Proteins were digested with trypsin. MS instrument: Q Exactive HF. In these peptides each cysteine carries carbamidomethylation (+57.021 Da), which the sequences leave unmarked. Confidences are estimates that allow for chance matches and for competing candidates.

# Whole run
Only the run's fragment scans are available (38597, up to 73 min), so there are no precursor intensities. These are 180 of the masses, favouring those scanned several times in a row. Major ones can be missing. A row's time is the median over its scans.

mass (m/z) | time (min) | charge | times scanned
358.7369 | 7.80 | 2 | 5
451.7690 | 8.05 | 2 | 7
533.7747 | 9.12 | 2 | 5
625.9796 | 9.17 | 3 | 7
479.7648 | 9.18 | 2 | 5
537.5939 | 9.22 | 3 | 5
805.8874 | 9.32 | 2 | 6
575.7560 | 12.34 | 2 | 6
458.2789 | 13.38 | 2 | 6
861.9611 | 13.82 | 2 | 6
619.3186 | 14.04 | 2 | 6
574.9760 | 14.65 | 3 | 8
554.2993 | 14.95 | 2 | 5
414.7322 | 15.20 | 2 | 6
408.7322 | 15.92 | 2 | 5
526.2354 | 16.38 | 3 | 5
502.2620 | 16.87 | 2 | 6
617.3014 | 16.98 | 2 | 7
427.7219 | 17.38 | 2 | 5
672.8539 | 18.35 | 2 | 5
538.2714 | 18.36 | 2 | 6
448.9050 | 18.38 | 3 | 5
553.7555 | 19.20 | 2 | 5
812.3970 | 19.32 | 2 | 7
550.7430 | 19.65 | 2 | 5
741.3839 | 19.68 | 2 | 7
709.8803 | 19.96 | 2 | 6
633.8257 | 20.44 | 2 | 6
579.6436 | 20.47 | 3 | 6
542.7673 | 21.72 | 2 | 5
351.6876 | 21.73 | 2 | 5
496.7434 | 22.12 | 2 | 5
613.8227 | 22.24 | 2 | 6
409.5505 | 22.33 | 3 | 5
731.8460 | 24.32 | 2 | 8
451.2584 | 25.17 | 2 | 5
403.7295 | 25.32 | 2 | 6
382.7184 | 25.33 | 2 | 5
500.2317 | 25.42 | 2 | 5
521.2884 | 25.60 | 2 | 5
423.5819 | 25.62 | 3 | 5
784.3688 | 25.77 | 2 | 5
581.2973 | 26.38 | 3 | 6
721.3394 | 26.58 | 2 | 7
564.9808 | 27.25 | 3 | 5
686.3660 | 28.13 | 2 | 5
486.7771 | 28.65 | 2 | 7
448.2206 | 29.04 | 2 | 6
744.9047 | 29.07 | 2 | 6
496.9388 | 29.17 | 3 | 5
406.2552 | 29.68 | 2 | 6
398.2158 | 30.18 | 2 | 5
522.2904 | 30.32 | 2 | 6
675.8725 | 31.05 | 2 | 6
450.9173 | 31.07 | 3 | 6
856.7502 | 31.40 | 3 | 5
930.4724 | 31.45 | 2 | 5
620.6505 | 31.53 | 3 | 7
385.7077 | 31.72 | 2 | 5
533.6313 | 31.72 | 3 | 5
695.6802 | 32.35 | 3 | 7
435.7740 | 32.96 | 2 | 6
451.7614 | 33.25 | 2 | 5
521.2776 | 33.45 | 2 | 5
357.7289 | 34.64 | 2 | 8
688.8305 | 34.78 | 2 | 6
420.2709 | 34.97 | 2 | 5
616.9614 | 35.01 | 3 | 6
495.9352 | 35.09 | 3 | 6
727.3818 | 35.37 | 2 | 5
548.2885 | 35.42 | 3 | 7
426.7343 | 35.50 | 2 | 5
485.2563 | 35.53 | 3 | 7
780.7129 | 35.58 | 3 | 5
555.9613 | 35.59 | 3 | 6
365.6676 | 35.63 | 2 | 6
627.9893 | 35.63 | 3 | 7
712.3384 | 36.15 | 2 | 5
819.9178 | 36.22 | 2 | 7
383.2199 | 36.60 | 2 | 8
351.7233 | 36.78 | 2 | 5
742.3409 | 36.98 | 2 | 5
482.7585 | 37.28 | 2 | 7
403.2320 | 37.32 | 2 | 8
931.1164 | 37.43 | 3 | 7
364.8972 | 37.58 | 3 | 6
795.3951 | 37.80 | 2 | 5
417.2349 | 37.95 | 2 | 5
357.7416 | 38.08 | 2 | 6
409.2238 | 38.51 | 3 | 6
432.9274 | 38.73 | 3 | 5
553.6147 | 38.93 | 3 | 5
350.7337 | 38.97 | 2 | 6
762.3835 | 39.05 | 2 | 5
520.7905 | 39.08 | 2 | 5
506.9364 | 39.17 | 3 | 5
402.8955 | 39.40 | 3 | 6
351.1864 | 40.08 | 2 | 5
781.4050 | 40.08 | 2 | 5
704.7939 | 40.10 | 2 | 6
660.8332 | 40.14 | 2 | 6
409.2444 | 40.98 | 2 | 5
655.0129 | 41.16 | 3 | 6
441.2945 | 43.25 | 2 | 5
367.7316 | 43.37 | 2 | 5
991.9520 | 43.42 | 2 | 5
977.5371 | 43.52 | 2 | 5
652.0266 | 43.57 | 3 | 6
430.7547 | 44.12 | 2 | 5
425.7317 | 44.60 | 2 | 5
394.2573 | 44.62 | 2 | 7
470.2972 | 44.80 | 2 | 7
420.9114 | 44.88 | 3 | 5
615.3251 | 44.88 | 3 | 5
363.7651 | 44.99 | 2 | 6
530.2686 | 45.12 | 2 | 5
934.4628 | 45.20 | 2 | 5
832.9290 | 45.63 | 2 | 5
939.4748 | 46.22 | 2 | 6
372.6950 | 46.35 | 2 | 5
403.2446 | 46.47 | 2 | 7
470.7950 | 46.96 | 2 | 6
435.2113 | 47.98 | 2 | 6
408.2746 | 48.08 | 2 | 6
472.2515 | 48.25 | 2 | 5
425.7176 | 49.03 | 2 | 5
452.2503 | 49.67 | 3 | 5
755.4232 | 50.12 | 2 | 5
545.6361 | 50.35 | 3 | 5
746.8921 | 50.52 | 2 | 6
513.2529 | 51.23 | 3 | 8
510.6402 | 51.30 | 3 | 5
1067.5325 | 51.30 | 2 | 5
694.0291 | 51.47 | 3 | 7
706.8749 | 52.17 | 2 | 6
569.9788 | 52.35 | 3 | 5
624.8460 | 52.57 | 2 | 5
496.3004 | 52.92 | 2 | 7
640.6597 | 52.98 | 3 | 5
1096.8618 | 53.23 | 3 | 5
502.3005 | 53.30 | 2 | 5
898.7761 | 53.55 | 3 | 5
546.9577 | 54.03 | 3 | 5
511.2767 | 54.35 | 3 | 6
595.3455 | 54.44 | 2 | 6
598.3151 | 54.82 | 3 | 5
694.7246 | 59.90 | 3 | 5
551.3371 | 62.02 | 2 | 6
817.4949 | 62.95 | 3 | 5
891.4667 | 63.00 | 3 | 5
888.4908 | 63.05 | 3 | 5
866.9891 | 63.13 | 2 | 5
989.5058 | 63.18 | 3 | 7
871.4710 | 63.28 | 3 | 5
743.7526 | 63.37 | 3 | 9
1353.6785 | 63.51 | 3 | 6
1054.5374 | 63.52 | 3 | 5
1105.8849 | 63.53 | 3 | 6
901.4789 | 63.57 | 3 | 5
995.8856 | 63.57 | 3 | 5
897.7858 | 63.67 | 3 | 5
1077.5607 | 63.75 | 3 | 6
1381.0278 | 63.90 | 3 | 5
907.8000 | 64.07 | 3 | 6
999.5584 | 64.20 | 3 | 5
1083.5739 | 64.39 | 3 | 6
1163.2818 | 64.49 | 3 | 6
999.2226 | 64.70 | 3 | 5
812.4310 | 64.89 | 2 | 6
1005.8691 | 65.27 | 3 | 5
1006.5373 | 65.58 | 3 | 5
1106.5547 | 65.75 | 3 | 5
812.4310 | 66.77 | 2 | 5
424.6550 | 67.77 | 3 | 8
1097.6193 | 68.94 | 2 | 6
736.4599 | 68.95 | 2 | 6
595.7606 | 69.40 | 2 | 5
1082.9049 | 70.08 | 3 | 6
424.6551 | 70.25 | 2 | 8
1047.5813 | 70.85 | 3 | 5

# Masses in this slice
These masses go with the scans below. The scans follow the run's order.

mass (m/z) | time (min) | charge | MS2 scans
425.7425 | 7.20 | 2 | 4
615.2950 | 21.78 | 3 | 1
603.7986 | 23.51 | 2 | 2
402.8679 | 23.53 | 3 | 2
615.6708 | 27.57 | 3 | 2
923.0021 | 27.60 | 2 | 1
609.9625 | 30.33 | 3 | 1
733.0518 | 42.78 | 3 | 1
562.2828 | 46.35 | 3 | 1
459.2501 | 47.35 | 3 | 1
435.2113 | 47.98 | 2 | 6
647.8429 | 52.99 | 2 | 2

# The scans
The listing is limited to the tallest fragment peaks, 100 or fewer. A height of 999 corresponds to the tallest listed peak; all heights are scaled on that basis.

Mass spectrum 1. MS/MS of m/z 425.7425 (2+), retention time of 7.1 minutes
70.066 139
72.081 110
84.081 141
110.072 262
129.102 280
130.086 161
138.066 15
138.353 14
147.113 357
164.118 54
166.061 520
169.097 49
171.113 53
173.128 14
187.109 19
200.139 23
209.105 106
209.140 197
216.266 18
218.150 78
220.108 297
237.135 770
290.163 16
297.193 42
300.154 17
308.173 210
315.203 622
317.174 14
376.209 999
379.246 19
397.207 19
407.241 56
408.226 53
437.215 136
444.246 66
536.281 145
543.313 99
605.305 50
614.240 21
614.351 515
Identified fragments:
- 376.209: y7 2+
- 237.135: b2
- 315.203: y3
- 614.351: y6
- 147.113: y1
- 129.102: y1-H2O
- 110.072: Imm-H
- 308.173: b3
- 209.140: a2
- 130.086: y1-NH3
- 536.281: b5
- 84.081: Imm-K-NH3
- 70.066: Imm-P
- 437.215: internal-HAVE
- 72.081: Imm-V
- 209.105: internal-HA
- 543.313: y5
- 218.150: y2
- 444.246: y4
- 407.241: b4
- 171.113: internal-AV
- 169.097: internal-PA
- 297.193: y3-H2O
- 200.139: y2-H2O
- 379.246: a4
- 397.207: internal-AVEP
- 300.154: internal-AVE
- 290.163: b3-H2O
- 317.174: b6 2+
Top candidate: VHAVEPAK
Estimated probability: 0.99
Alternatives: none

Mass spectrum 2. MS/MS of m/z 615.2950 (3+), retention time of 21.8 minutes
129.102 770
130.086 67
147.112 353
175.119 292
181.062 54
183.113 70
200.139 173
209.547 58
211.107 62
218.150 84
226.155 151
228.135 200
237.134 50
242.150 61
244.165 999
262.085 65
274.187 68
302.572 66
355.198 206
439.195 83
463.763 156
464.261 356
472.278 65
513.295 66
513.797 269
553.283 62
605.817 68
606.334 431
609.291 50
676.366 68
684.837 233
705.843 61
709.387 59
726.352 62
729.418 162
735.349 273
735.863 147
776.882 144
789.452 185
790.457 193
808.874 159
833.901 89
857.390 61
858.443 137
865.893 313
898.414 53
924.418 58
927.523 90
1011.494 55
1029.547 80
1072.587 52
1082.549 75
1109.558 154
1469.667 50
Identified fragments:
- 244.165: y2
- 129.102: y1-H2O
- 147.112: y1
- 865.893: y15 2+
- 735.349: y13 2+
- 684.837: y12 2+
- 355.198: y3-H2O
- 228.135: b2
- 200.139: a2
- 729.418: y7
- 808.874: y14 2+
- 1109.558: y10
- 226.155: y2-H2O
- 858.443: y8
- 833.901: y15-CH4SO 2+
- 130.086: y1-NH3
- 262.085: internal-NM(ox)
- 472.278: y4
- 211.107: b2-NH3
- 726.352: y13-H2O 2+
- 857.390: y15-NH3 2+
- 609.291: p-H2O 3+
Top candidate: INM(ox)TCVNHETGVVEPK
Estimated probability: 0.99
Alternatives: none

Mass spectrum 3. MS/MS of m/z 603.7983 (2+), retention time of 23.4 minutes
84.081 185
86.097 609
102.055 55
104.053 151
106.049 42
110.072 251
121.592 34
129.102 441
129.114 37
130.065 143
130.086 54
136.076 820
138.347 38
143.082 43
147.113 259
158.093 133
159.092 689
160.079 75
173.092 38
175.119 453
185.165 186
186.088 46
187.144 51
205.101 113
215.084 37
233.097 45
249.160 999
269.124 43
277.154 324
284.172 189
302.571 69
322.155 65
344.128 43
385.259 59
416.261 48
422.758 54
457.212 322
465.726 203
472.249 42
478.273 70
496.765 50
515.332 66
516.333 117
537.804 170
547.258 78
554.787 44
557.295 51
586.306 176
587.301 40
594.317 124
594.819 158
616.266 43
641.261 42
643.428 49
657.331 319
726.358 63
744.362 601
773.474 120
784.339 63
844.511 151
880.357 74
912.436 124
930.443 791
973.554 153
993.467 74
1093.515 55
Identified fragments:
- 249.160: a2
- 136.076: Imm-Y
- 930.443: y8
- 159.092: Imm-W
- 86.097: Imm-L/I
- 744.362: y7
- 129.102: y1-H2O
- 277.154: b2
- 457.212: y8-NH3 2+
- 657.331: y6
- 147.113: y1
- 110.072: Imm-H
- 465.726: y8 2+
- 284.172: y2
- 84.081: Imm-K-NH3
- 158.093: internal-AN-CO
- 912.436: y8-H2O
- 547.258: y9 2+
- 726.358: y7-H2O
- 1093.515: y9
- 130.086: y1-NH3
- 186.088: internal-AN
- 472.249: y4
Top candidate: LYWSANSTHK
Estimated probability: 0.99
Alternatives: none

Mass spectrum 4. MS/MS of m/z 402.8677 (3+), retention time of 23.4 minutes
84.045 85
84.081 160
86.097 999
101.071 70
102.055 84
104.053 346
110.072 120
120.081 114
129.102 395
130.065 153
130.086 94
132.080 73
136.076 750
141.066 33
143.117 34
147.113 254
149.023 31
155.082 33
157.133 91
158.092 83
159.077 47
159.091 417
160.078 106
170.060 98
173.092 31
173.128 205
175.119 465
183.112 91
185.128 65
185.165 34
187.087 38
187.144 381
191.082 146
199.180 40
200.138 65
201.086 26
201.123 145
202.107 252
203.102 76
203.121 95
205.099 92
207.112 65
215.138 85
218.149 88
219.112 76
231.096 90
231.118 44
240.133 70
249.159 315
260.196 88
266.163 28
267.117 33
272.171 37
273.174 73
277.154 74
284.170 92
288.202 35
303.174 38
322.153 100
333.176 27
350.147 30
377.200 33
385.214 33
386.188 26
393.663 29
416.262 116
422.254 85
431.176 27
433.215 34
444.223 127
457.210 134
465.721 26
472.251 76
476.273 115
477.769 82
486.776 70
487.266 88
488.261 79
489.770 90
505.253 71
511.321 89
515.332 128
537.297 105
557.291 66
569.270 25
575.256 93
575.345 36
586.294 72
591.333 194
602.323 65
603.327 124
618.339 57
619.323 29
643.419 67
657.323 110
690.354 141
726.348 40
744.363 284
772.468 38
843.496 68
The same neutral mass as scan 3, at another charge and at about the same time. The peaks in common include that scan's b2, y1, y2, y4, y6, y7 and y8 2+.
Identified fragments:
- 86.097: Imm-L/I
- 136.076: Imm-Y
- 159.091: Imm-W
- 129.102: y1-H2O
- 249.159: a2
- 744.363: y7
- 147.113: y1
- 84.081: Imm-K-NH3
- 457.210: y8-NH3 2+
- 110.072: Imm-H
- 657.323: y6
- 130.086: y1-NH3
- 284.170: y2
- 472.251: y4
- 277.154: b2
- 586.294: y5
- 726.348: y7-H2O
- 385.214: y3
- 266.163: y2-H2O
- 465.721: y8 2+
- 569.270: y5-NH3
Top candidate: LYWSANSTHK
Estimated probability: 0.99
Alternatives: none

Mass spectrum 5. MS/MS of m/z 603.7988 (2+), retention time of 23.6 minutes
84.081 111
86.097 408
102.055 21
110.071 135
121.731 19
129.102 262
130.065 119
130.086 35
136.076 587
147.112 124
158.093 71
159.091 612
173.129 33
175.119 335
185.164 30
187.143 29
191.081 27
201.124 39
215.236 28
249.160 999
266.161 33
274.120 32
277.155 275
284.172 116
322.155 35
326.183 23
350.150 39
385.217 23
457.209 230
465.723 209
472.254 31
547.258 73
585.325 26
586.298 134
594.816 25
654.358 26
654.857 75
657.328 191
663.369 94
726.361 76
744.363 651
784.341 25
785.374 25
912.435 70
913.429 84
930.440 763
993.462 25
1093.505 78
Same precursor as scan 3 and at about the same time. Shared peaks include scan 3's y2, y4, y6, y7, y8, y8 2+, y9 and y9 2+.
Identified fragments:
- 249.160: a2
- 930.440: y8
- 744.363: y7
- 159.091: Imm-W
- 136.076: Imm-Y
- 86.097: Imm-L/I
- 277.155: b2
- 129.102: y1-H2O
- 457.209: y8-NH3 2+
- 465.723: y8 2+
- 657.328: y6
- 110.071: Imm-H
- 586.298: y5
- 147.112: y1
- 284.172: y2
- 84.081: Imm-K-NH3
- 913.429: y8-NH3
- 1093.505: y9
- 726.361: y7-H2O
- 547.258: y9 2+
- 912.435: y8-H2O
- 350.150: internal-YW
- 322.155: internal-YW-CO
- 130.086: y1-NH3
- 266.161: y2-H2O
- 274.120: internal-WS
- 472.254: y4
- 385.217: y3
Top candidate: LYWSANSTHK
Estimated probability: 0.99
Alternatives: none

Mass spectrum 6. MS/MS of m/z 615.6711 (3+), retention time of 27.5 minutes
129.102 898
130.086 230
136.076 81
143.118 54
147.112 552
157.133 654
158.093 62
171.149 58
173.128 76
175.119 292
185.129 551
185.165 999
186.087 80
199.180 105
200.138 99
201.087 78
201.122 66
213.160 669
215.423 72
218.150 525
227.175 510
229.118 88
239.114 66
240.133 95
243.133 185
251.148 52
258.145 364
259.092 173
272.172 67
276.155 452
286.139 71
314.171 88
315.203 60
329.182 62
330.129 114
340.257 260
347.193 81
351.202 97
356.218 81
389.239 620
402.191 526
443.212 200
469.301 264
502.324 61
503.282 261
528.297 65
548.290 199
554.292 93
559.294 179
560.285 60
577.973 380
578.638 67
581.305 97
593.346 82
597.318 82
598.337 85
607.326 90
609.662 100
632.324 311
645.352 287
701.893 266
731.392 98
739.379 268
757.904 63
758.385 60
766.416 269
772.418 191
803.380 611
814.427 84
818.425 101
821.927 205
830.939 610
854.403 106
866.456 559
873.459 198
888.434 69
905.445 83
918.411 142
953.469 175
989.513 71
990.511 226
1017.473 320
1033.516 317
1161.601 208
Identified fragments:
- 129.102: y1-H2O
- 157.133: a2
- 830.939: y16 2+
- 866.456: y17 2+
- 147.112: y1
- 185.129: b2
- 218.150: y2
- 577.973: y17 3+
- 1033.516: y11
- 632.324: y6
- 645.352: y13 2+
- 766.416: y15 2+
- 701.893: y14 2+
- 503.282: y5
- 130.086: y1-NH3
- 1161.601: y12
- 821.927: y16-H2O 2+
- 443.212: b4
- 330.129: internal-AEE
- 818.425: y8
- 609.662: p-H2O 3+
- 200.138: y2-H2O
- 731.392: y7
- 581.305: y12 2+
- 554.292: y16 3+
- 314.171: b3
- 598.337: b12-H2O 2+
- 814.427: b16 2+
- 905.445: y9
- 347.193: y3
- 286.139: internal-VEG
- 888.434: y9-NH3
- 201.122: y2-NH3
- 757.904: y15-NH3 2+
- 329.182: y3-H2O
Top candidate: LAEEIKKGASSVEGVEAK
Estimated probability: 0.99
Alternatives: none

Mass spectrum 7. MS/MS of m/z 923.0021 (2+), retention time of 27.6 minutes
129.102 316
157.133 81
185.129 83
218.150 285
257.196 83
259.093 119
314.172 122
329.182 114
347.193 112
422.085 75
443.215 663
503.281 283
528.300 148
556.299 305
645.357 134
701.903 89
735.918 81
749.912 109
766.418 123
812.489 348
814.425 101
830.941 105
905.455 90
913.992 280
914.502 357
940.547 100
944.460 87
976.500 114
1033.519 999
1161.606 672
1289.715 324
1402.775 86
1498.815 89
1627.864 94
The same neutral mass as scan 6, in a different charge state and at about the same time. The peaks in common include that scan's y5, y9, y11, y12, y13 2+, y14 2+, y15 2+ and y16 2+.
Identified fragments:
- 1033.519: y11
- 1161.606: y12
- 443.215: b4
- 914.502: p-NH3 2+
- 812.489: b7
- 1289.715: y13
- 129.102: y1-H2O
- 556.299: b5
- 218.150: y2
- 503.281: y5
- 913.992: p-H2O 2+
- 528.300: a5
- 645.357: y13 2+
- 766.418: y15 2+
- 314.172: b3
- 259.093: internal-EE
- 329.182: y3-H2O
- 976.500: y10
- 347.193: y3
- 749.912: b15 2+
- 830.941: y16 2+
- 814.425: b16 2+
- 940.547: b9
- 1627.864: b16
- 905.455: y9
- 701.903: y14 2+
- 1498.815: b15
- 1402.775: y14
- 257.196: internal-KK
- 185.129: b2
- 157.133: a2
Top candidate: LAEEIKKGASSVEGVEAK
Estimated probability: 0.99
Alternatives: none

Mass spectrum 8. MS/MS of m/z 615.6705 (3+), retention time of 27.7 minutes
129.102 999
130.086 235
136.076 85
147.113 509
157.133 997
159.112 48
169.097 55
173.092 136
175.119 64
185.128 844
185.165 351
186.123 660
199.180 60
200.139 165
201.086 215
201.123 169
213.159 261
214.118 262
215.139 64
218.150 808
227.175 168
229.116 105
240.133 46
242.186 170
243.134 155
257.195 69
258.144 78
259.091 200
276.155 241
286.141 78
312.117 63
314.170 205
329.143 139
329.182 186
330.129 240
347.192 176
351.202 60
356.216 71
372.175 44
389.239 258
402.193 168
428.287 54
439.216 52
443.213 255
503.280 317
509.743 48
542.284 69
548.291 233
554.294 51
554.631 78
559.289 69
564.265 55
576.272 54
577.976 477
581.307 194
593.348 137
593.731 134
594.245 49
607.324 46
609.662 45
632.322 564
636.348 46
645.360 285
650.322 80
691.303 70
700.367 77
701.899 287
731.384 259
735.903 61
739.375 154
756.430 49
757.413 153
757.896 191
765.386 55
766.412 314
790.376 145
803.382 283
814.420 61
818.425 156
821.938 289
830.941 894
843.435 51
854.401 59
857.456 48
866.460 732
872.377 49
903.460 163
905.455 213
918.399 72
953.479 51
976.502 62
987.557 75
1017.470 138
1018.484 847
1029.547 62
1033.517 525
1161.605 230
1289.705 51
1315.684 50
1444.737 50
The same neutral mass as scan 7, in a different charge state and at about the same time. The peaks in common include scan 7's y10, y11, y12, y13, y13 2+, y14 2+, y15 2+ and y16 2+.
Identified fragments:
- 129.102: y1-H2O
- 157.133: a2
- 830.941: y16 2+
- 185.128: b2
- 218.150: y2
- 866.460: y17 2+
- 186.123: internal-KG
- 632.322: y6
- 1033.517: y11
- 147.113: y1
- 577.976: y17 3+
- 503.280: y5
- 766.412: y15 2+
- 821.938: y16-H2O 2+
- 701.899: y14 2+
- 645.360: y13 2+
- 731.384: y7
- 443.213: b4
- 330.129: internal-AEE
- 130.086: y1-NH3
- 1161.605: y12
- 201.086: internal-AE
- 905.455: y9
- 314.170: b3
- 259.091: internal-EE
- 581.307: y12 2+
- 757.896: y15-NH3 2+
- 329.182: y3-H2O
- 347.192: y3
- 242.186: internal-IK
- 201.123: y2-NH3
- 200.139: y2-H2O
- 818.425: y8
- 243.134: internal-EI
- 757.413: y15-H2O 2+
- 173.092: internal-AE-CO
- 229.116: internal-VE
- 554.631: y16 3+ isotope
- 286.141: internal-VEG
- 700.367: b14 2+
- 257.195: internal-KK
- 215.139: internal-EI-CO
- 312.117: internal-AEE-H2O
- 976.502: y10
- 814.420: b16 2+
- 1289.705: y13
- 554.294: y16 3+
- 857.456: y17-H2O 2+
- 636.348: y13-H2O 2+
- 609.662: p-H2O 3+
- 372.175: internal-EEI
Top candidate: LAEEIKKGASSVEGVEAK
Estimated probability: 0.99
Alternatives: none

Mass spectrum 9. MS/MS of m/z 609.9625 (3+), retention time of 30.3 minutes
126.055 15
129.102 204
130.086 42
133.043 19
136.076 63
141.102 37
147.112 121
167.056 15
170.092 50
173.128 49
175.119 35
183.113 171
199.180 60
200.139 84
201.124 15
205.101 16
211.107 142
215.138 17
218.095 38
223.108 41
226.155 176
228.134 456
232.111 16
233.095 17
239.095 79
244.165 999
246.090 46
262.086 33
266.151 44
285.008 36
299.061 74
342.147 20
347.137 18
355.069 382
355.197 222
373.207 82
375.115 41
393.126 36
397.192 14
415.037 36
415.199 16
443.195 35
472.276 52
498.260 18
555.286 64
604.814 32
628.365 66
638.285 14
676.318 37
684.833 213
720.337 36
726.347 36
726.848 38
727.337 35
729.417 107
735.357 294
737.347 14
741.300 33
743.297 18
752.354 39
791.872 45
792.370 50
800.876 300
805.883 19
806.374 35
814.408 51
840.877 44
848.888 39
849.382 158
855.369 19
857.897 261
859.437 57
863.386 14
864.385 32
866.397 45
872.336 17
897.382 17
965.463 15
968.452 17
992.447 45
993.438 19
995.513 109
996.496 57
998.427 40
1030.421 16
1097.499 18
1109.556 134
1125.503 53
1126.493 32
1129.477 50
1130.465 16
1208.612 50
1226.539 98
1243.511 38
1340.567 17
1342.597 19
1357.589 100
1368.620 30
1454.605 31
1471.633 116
Compared with scan 2, the neutral mass is about 16.00 Da lighter. Recurring here: that scan's b2, y1, y2, y4, y7, y10, y12 2+ and y13 2+. Moved by the same mass, divided by the ion's charge: scan 2's y14 2+ to 800.876, y15 2+ to 857.897.
Identified fragments:
- 244.165: y2
- 228.134: b2
- 800.876: y14 2+
- 735.357: y13 2+
- 857.897: y15 2+
- 355.197: y3-H2O
- 684.833: y12 2+
- 129.102: y1-H2O
- 226.155: y2-H2O
- 849.382: y15-NH3 2+
- 211.107: b2-NH3
- 1109.556: y10
- 147.112: y1
- 995.513: y9
- 729.417: y7
- 200.139: a2
- 373.207: y3
- 628.365: y6
- 555.286: y10 2+
- 472.276: y4
- 792.370: y14-NH3 2+
- 246.090: internal-NM
- 791.872: y14-H2O 2+
- 130.086: y1-NH3
- 375.115: internal-MTC-H2O
- 848.888: y15-H2O 2+
- 218.095: internal-NM-CO
- 726.848: y13-NH3 2+
- 676.318: y12-NH3 2+
- 393.126: internal-MTC
- 726.347: y13-H2O 2+
- 443.195: b4-NH3
- 262.086: internal-TC
- 604.814: y11 2+
- 342.147: b3-NH3
- 133.043: Imm-C(cam)
- 498.260: y9 2+
- 347.137: internal-NMT
- 233.095: internal-MT
- 205.101: internal-MT-CO
Top candidate: INMTCVNHETGVVEPK
Estimated probability: 0.99
Alternatives: none

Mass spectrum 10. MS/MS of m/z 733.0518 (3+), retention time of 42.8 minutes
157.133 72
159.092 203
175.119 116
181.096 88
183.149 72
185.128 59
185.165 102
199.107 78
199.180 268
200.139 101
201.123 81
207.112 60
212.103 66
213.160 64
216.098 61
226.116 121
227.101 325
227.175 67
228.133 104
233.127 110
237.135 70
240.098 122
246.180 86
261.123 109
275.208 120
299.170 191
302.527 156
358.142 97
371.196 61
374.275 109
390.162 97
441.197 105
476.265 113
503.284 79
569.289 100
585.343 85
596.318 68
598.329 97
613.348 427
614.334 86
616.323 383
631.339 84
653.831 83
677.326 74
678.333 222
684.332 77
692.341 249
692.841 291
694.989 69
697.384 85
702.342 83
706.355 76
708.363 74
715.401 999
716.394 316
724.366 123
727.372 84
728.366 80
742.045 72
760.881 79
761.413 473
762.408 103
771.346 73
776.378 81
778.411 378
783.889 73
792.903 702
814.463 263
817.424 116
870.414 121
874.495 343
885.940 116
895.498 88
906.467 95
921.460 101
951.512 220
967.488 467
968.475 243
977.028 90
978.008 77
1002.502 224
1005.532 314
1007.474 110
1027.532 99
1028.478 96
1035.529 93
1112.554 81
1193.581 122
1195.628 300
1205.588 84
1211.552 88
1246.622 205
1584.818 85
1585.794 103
Identified fragments: none made
Top candidate: no reliable match

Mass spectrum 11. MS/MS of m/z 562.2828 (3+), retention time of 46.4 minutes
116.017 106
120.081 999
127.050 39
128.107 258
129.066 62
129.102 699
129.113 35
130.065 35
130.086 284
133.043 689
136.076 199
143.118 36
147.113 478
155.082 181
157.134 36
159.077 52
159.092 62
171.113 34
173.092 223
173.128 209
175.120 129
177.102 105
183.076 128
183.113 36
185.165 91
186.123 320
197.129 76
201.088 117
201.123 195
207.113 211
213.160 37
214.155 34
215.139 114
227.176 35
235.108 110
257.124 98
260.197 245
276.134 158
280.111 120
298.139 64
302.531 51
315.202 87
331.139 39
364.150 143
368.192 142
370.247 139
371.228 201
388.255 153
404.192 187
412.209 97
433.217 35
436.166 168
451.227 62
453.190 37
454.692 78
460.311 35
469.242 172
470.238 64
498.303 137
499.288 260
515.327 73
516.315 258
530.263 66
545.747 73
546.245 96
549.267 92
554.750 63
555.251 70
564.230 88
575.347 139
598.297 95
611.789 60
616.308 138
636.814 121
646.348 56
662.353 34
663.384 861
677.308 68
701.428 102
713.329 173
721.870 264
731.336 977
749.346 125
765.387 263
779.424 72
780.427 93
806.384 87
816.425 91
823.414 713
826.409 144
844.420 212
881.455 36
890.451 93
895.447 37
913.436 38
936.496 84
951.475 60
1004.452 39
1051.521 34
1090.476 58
Identified fragments: none made
Top candidate: no reliable match

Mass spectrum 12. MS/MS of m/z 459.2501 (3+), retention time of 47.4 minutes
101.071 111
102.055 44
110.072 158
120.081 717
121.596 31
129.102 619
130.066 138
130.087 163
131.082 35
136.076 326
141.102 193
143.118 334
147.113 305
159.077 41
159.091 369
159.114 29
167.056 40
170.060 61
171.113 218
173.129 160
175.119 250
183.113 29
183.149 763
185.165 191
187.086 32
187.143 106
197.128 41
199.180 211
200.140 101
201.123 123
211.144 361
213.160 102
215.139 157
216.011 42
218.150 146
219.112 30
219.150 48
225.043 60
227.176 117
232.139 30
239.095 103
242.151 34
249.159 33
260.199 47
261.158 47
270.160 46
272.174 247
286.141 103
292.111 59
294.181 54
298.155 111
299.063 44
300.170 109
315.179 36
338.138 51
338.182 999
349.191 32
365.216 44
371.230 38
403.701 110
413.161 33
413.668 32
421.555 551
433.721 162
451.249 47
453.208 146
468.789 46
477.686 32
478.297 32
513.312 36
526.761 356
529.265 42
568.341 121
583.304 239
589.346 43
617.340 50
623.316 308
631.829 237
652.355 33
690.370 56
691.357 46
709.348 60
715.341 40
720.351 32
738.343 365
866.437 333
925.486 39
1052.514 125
Identified fragments:
- 338.182: y2
- 183.149: a2
- 421.555: y10 3+
- 159.091: Imm-W
- 738.343: y6
- 211.144: b2
- 526.761: y8 2+
- 143.118: internal-GL-CO
- 866.437: y7
- 136.076: Imm-Y
- 623.316: y5
- 175.119: y1
- 272.174: internal-LW-CO
- 583.304: y9 2+
- 631.829: y10 2+
- 171.113: internal-GL
- 433.721: y7 2+
- 453.208: y3
- 1052.514: y8
- 300.170: internal-LW
- 286.141: internal-DGL
- 315.179: internal-WK
Top candidate: IPLWKDGLDYR
Estimated probability: 0.99
Alternatives: none

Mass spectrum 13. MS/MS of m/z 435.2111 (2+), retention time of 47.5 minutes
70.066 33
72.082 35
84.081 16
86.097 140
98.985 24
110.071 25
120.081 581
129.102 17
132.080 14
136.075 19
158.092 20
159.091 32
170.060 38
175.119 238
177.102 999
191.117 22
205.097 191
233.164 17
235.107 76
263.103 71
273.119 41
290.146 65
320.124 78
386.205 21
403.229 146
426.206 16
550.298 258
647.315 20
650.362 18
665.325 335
Identified fragments:
- 177.102: a2
- 120.081: Imm-F
- 665.325: y5
- 550.298: y4
- 175.119: y1
- 205.097: b2
- 403.229: y3
- 86.097: Imm-L/I
- 320.124: b3
- 235.107: internal-FD-CO
- 263.103: internal-FD
- 290.146: y2
- 273.119: y2-NH3
- 386.205: y3-NH3
- 647.315: y5-H2O
- 158.092: y1-NH3
- 426.206: p-H2O 2+
Top candidate: GFDFIDR
Estimated probability: 0.85
Alternatives: none

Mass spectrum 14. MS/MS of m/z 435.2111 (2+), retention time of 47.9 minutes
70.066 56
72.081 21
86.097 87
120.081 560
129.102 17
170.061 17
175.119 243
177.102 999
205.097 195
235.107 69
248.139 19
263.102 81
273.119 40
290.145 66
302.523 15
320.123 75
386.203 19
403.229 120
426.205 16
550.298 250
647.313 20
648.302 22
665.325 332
Same precursor as scan 13 and at about the same time. Shared peaks include that scan's b2, b3, y1, y2, y3, y4 and y5.
Identified fragments:
- 177.102: a2
- 120.081: Imm-F
- 665.325: y5
- 550.298: y4
- 175.119: y1
- 205.097: b2
- 403.229: y3
- 86.097: Imm-L/I
- 263.102: internal-FD
- 320.123: b3
- 235.107: internal-FD-CO
- 290.145: y2
- 273.119: y2-NH3
- 648.302: y5-NH3
- 647.313: y5-H2O
- 386.203: y3-NH3
- 426.205: p-H2O 2+
Top candidate: GFDFIDR
Estimated probability: 0.90
Alternatives: none

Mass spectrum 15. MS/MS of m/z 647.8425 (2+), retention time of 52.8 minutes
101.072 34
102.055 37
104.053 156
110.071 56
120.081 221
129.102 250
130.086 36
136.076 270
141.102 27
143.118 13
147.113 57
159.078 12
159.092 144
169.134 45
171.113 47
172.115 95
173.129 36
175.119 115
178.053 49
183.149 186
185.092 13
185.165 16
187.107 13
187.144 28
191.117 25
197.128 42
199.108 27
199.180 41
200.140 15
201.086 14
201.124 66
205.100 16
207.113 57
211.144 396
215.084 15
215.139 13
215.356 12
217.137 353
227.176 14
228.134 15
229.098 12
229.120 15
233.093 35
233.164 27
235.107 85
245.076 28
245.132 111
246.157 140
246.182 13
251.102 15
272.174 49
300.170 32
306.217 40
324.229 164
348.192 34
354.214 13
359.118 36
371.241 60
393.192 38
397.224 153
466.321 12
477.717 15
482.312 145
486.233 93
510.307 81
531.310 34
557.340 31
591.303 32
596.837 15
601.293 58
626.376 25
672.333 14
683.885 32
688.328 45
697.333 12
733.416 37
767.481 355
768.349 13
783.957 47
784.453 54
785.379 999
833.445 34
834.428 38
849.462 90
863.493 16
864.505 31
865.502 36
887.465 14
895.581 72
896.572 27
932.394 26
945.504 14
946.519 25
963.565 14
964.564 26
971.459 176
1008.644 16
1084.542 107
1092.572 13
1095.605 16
Identified fragments:
- 785.379: y7
- 211.144: b2
- 183.149: a2
- 971.459: y8
- 324.229: b3
- 397.224: internal-PLW
- 482.312: a4
- 159.092: Imm-W
- 246.157: y2
- 175.119: y1
- 1084.542: y9
- 486.233: y8 2+
- 510.307: b4
- 601.293: y5
- 688.328: y6
- 306.217: b3-H2O
- 393.192: y7 2+
- 102.055: Imm-E
- 591.303: y10 2+
- 477.717: y8-NH3 2+
- 768.349: y7-NH3
Top candidate: LPLWPSPEEAR
Estimated probability: 0.99
Alternatives: none

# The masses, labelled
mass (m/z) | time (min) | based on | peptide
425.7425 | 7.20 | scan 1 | VHAVEPAK
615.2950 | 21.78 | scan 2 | INM(ox)TCVNHETGVVEPK
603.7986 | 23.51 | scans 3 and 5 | LYWSANSTHK
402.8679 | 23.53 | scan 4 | LYWSANSTHK
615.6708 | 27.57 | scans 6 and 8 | LAEEIKKGASSVEGVEAK
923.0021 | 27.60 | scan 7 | LAEEIKKGASSVEGVEAK
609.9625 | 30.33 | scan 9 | INMTCVNHETGVVEPK
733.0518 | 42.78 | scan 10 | unknown
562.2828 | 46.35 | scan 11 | unknown
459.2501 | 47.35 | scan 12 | IPLWKDGLDYR
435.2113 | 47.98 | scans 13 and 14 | GFDFIDR
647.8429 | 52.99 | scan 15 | LPLWPSPEEAR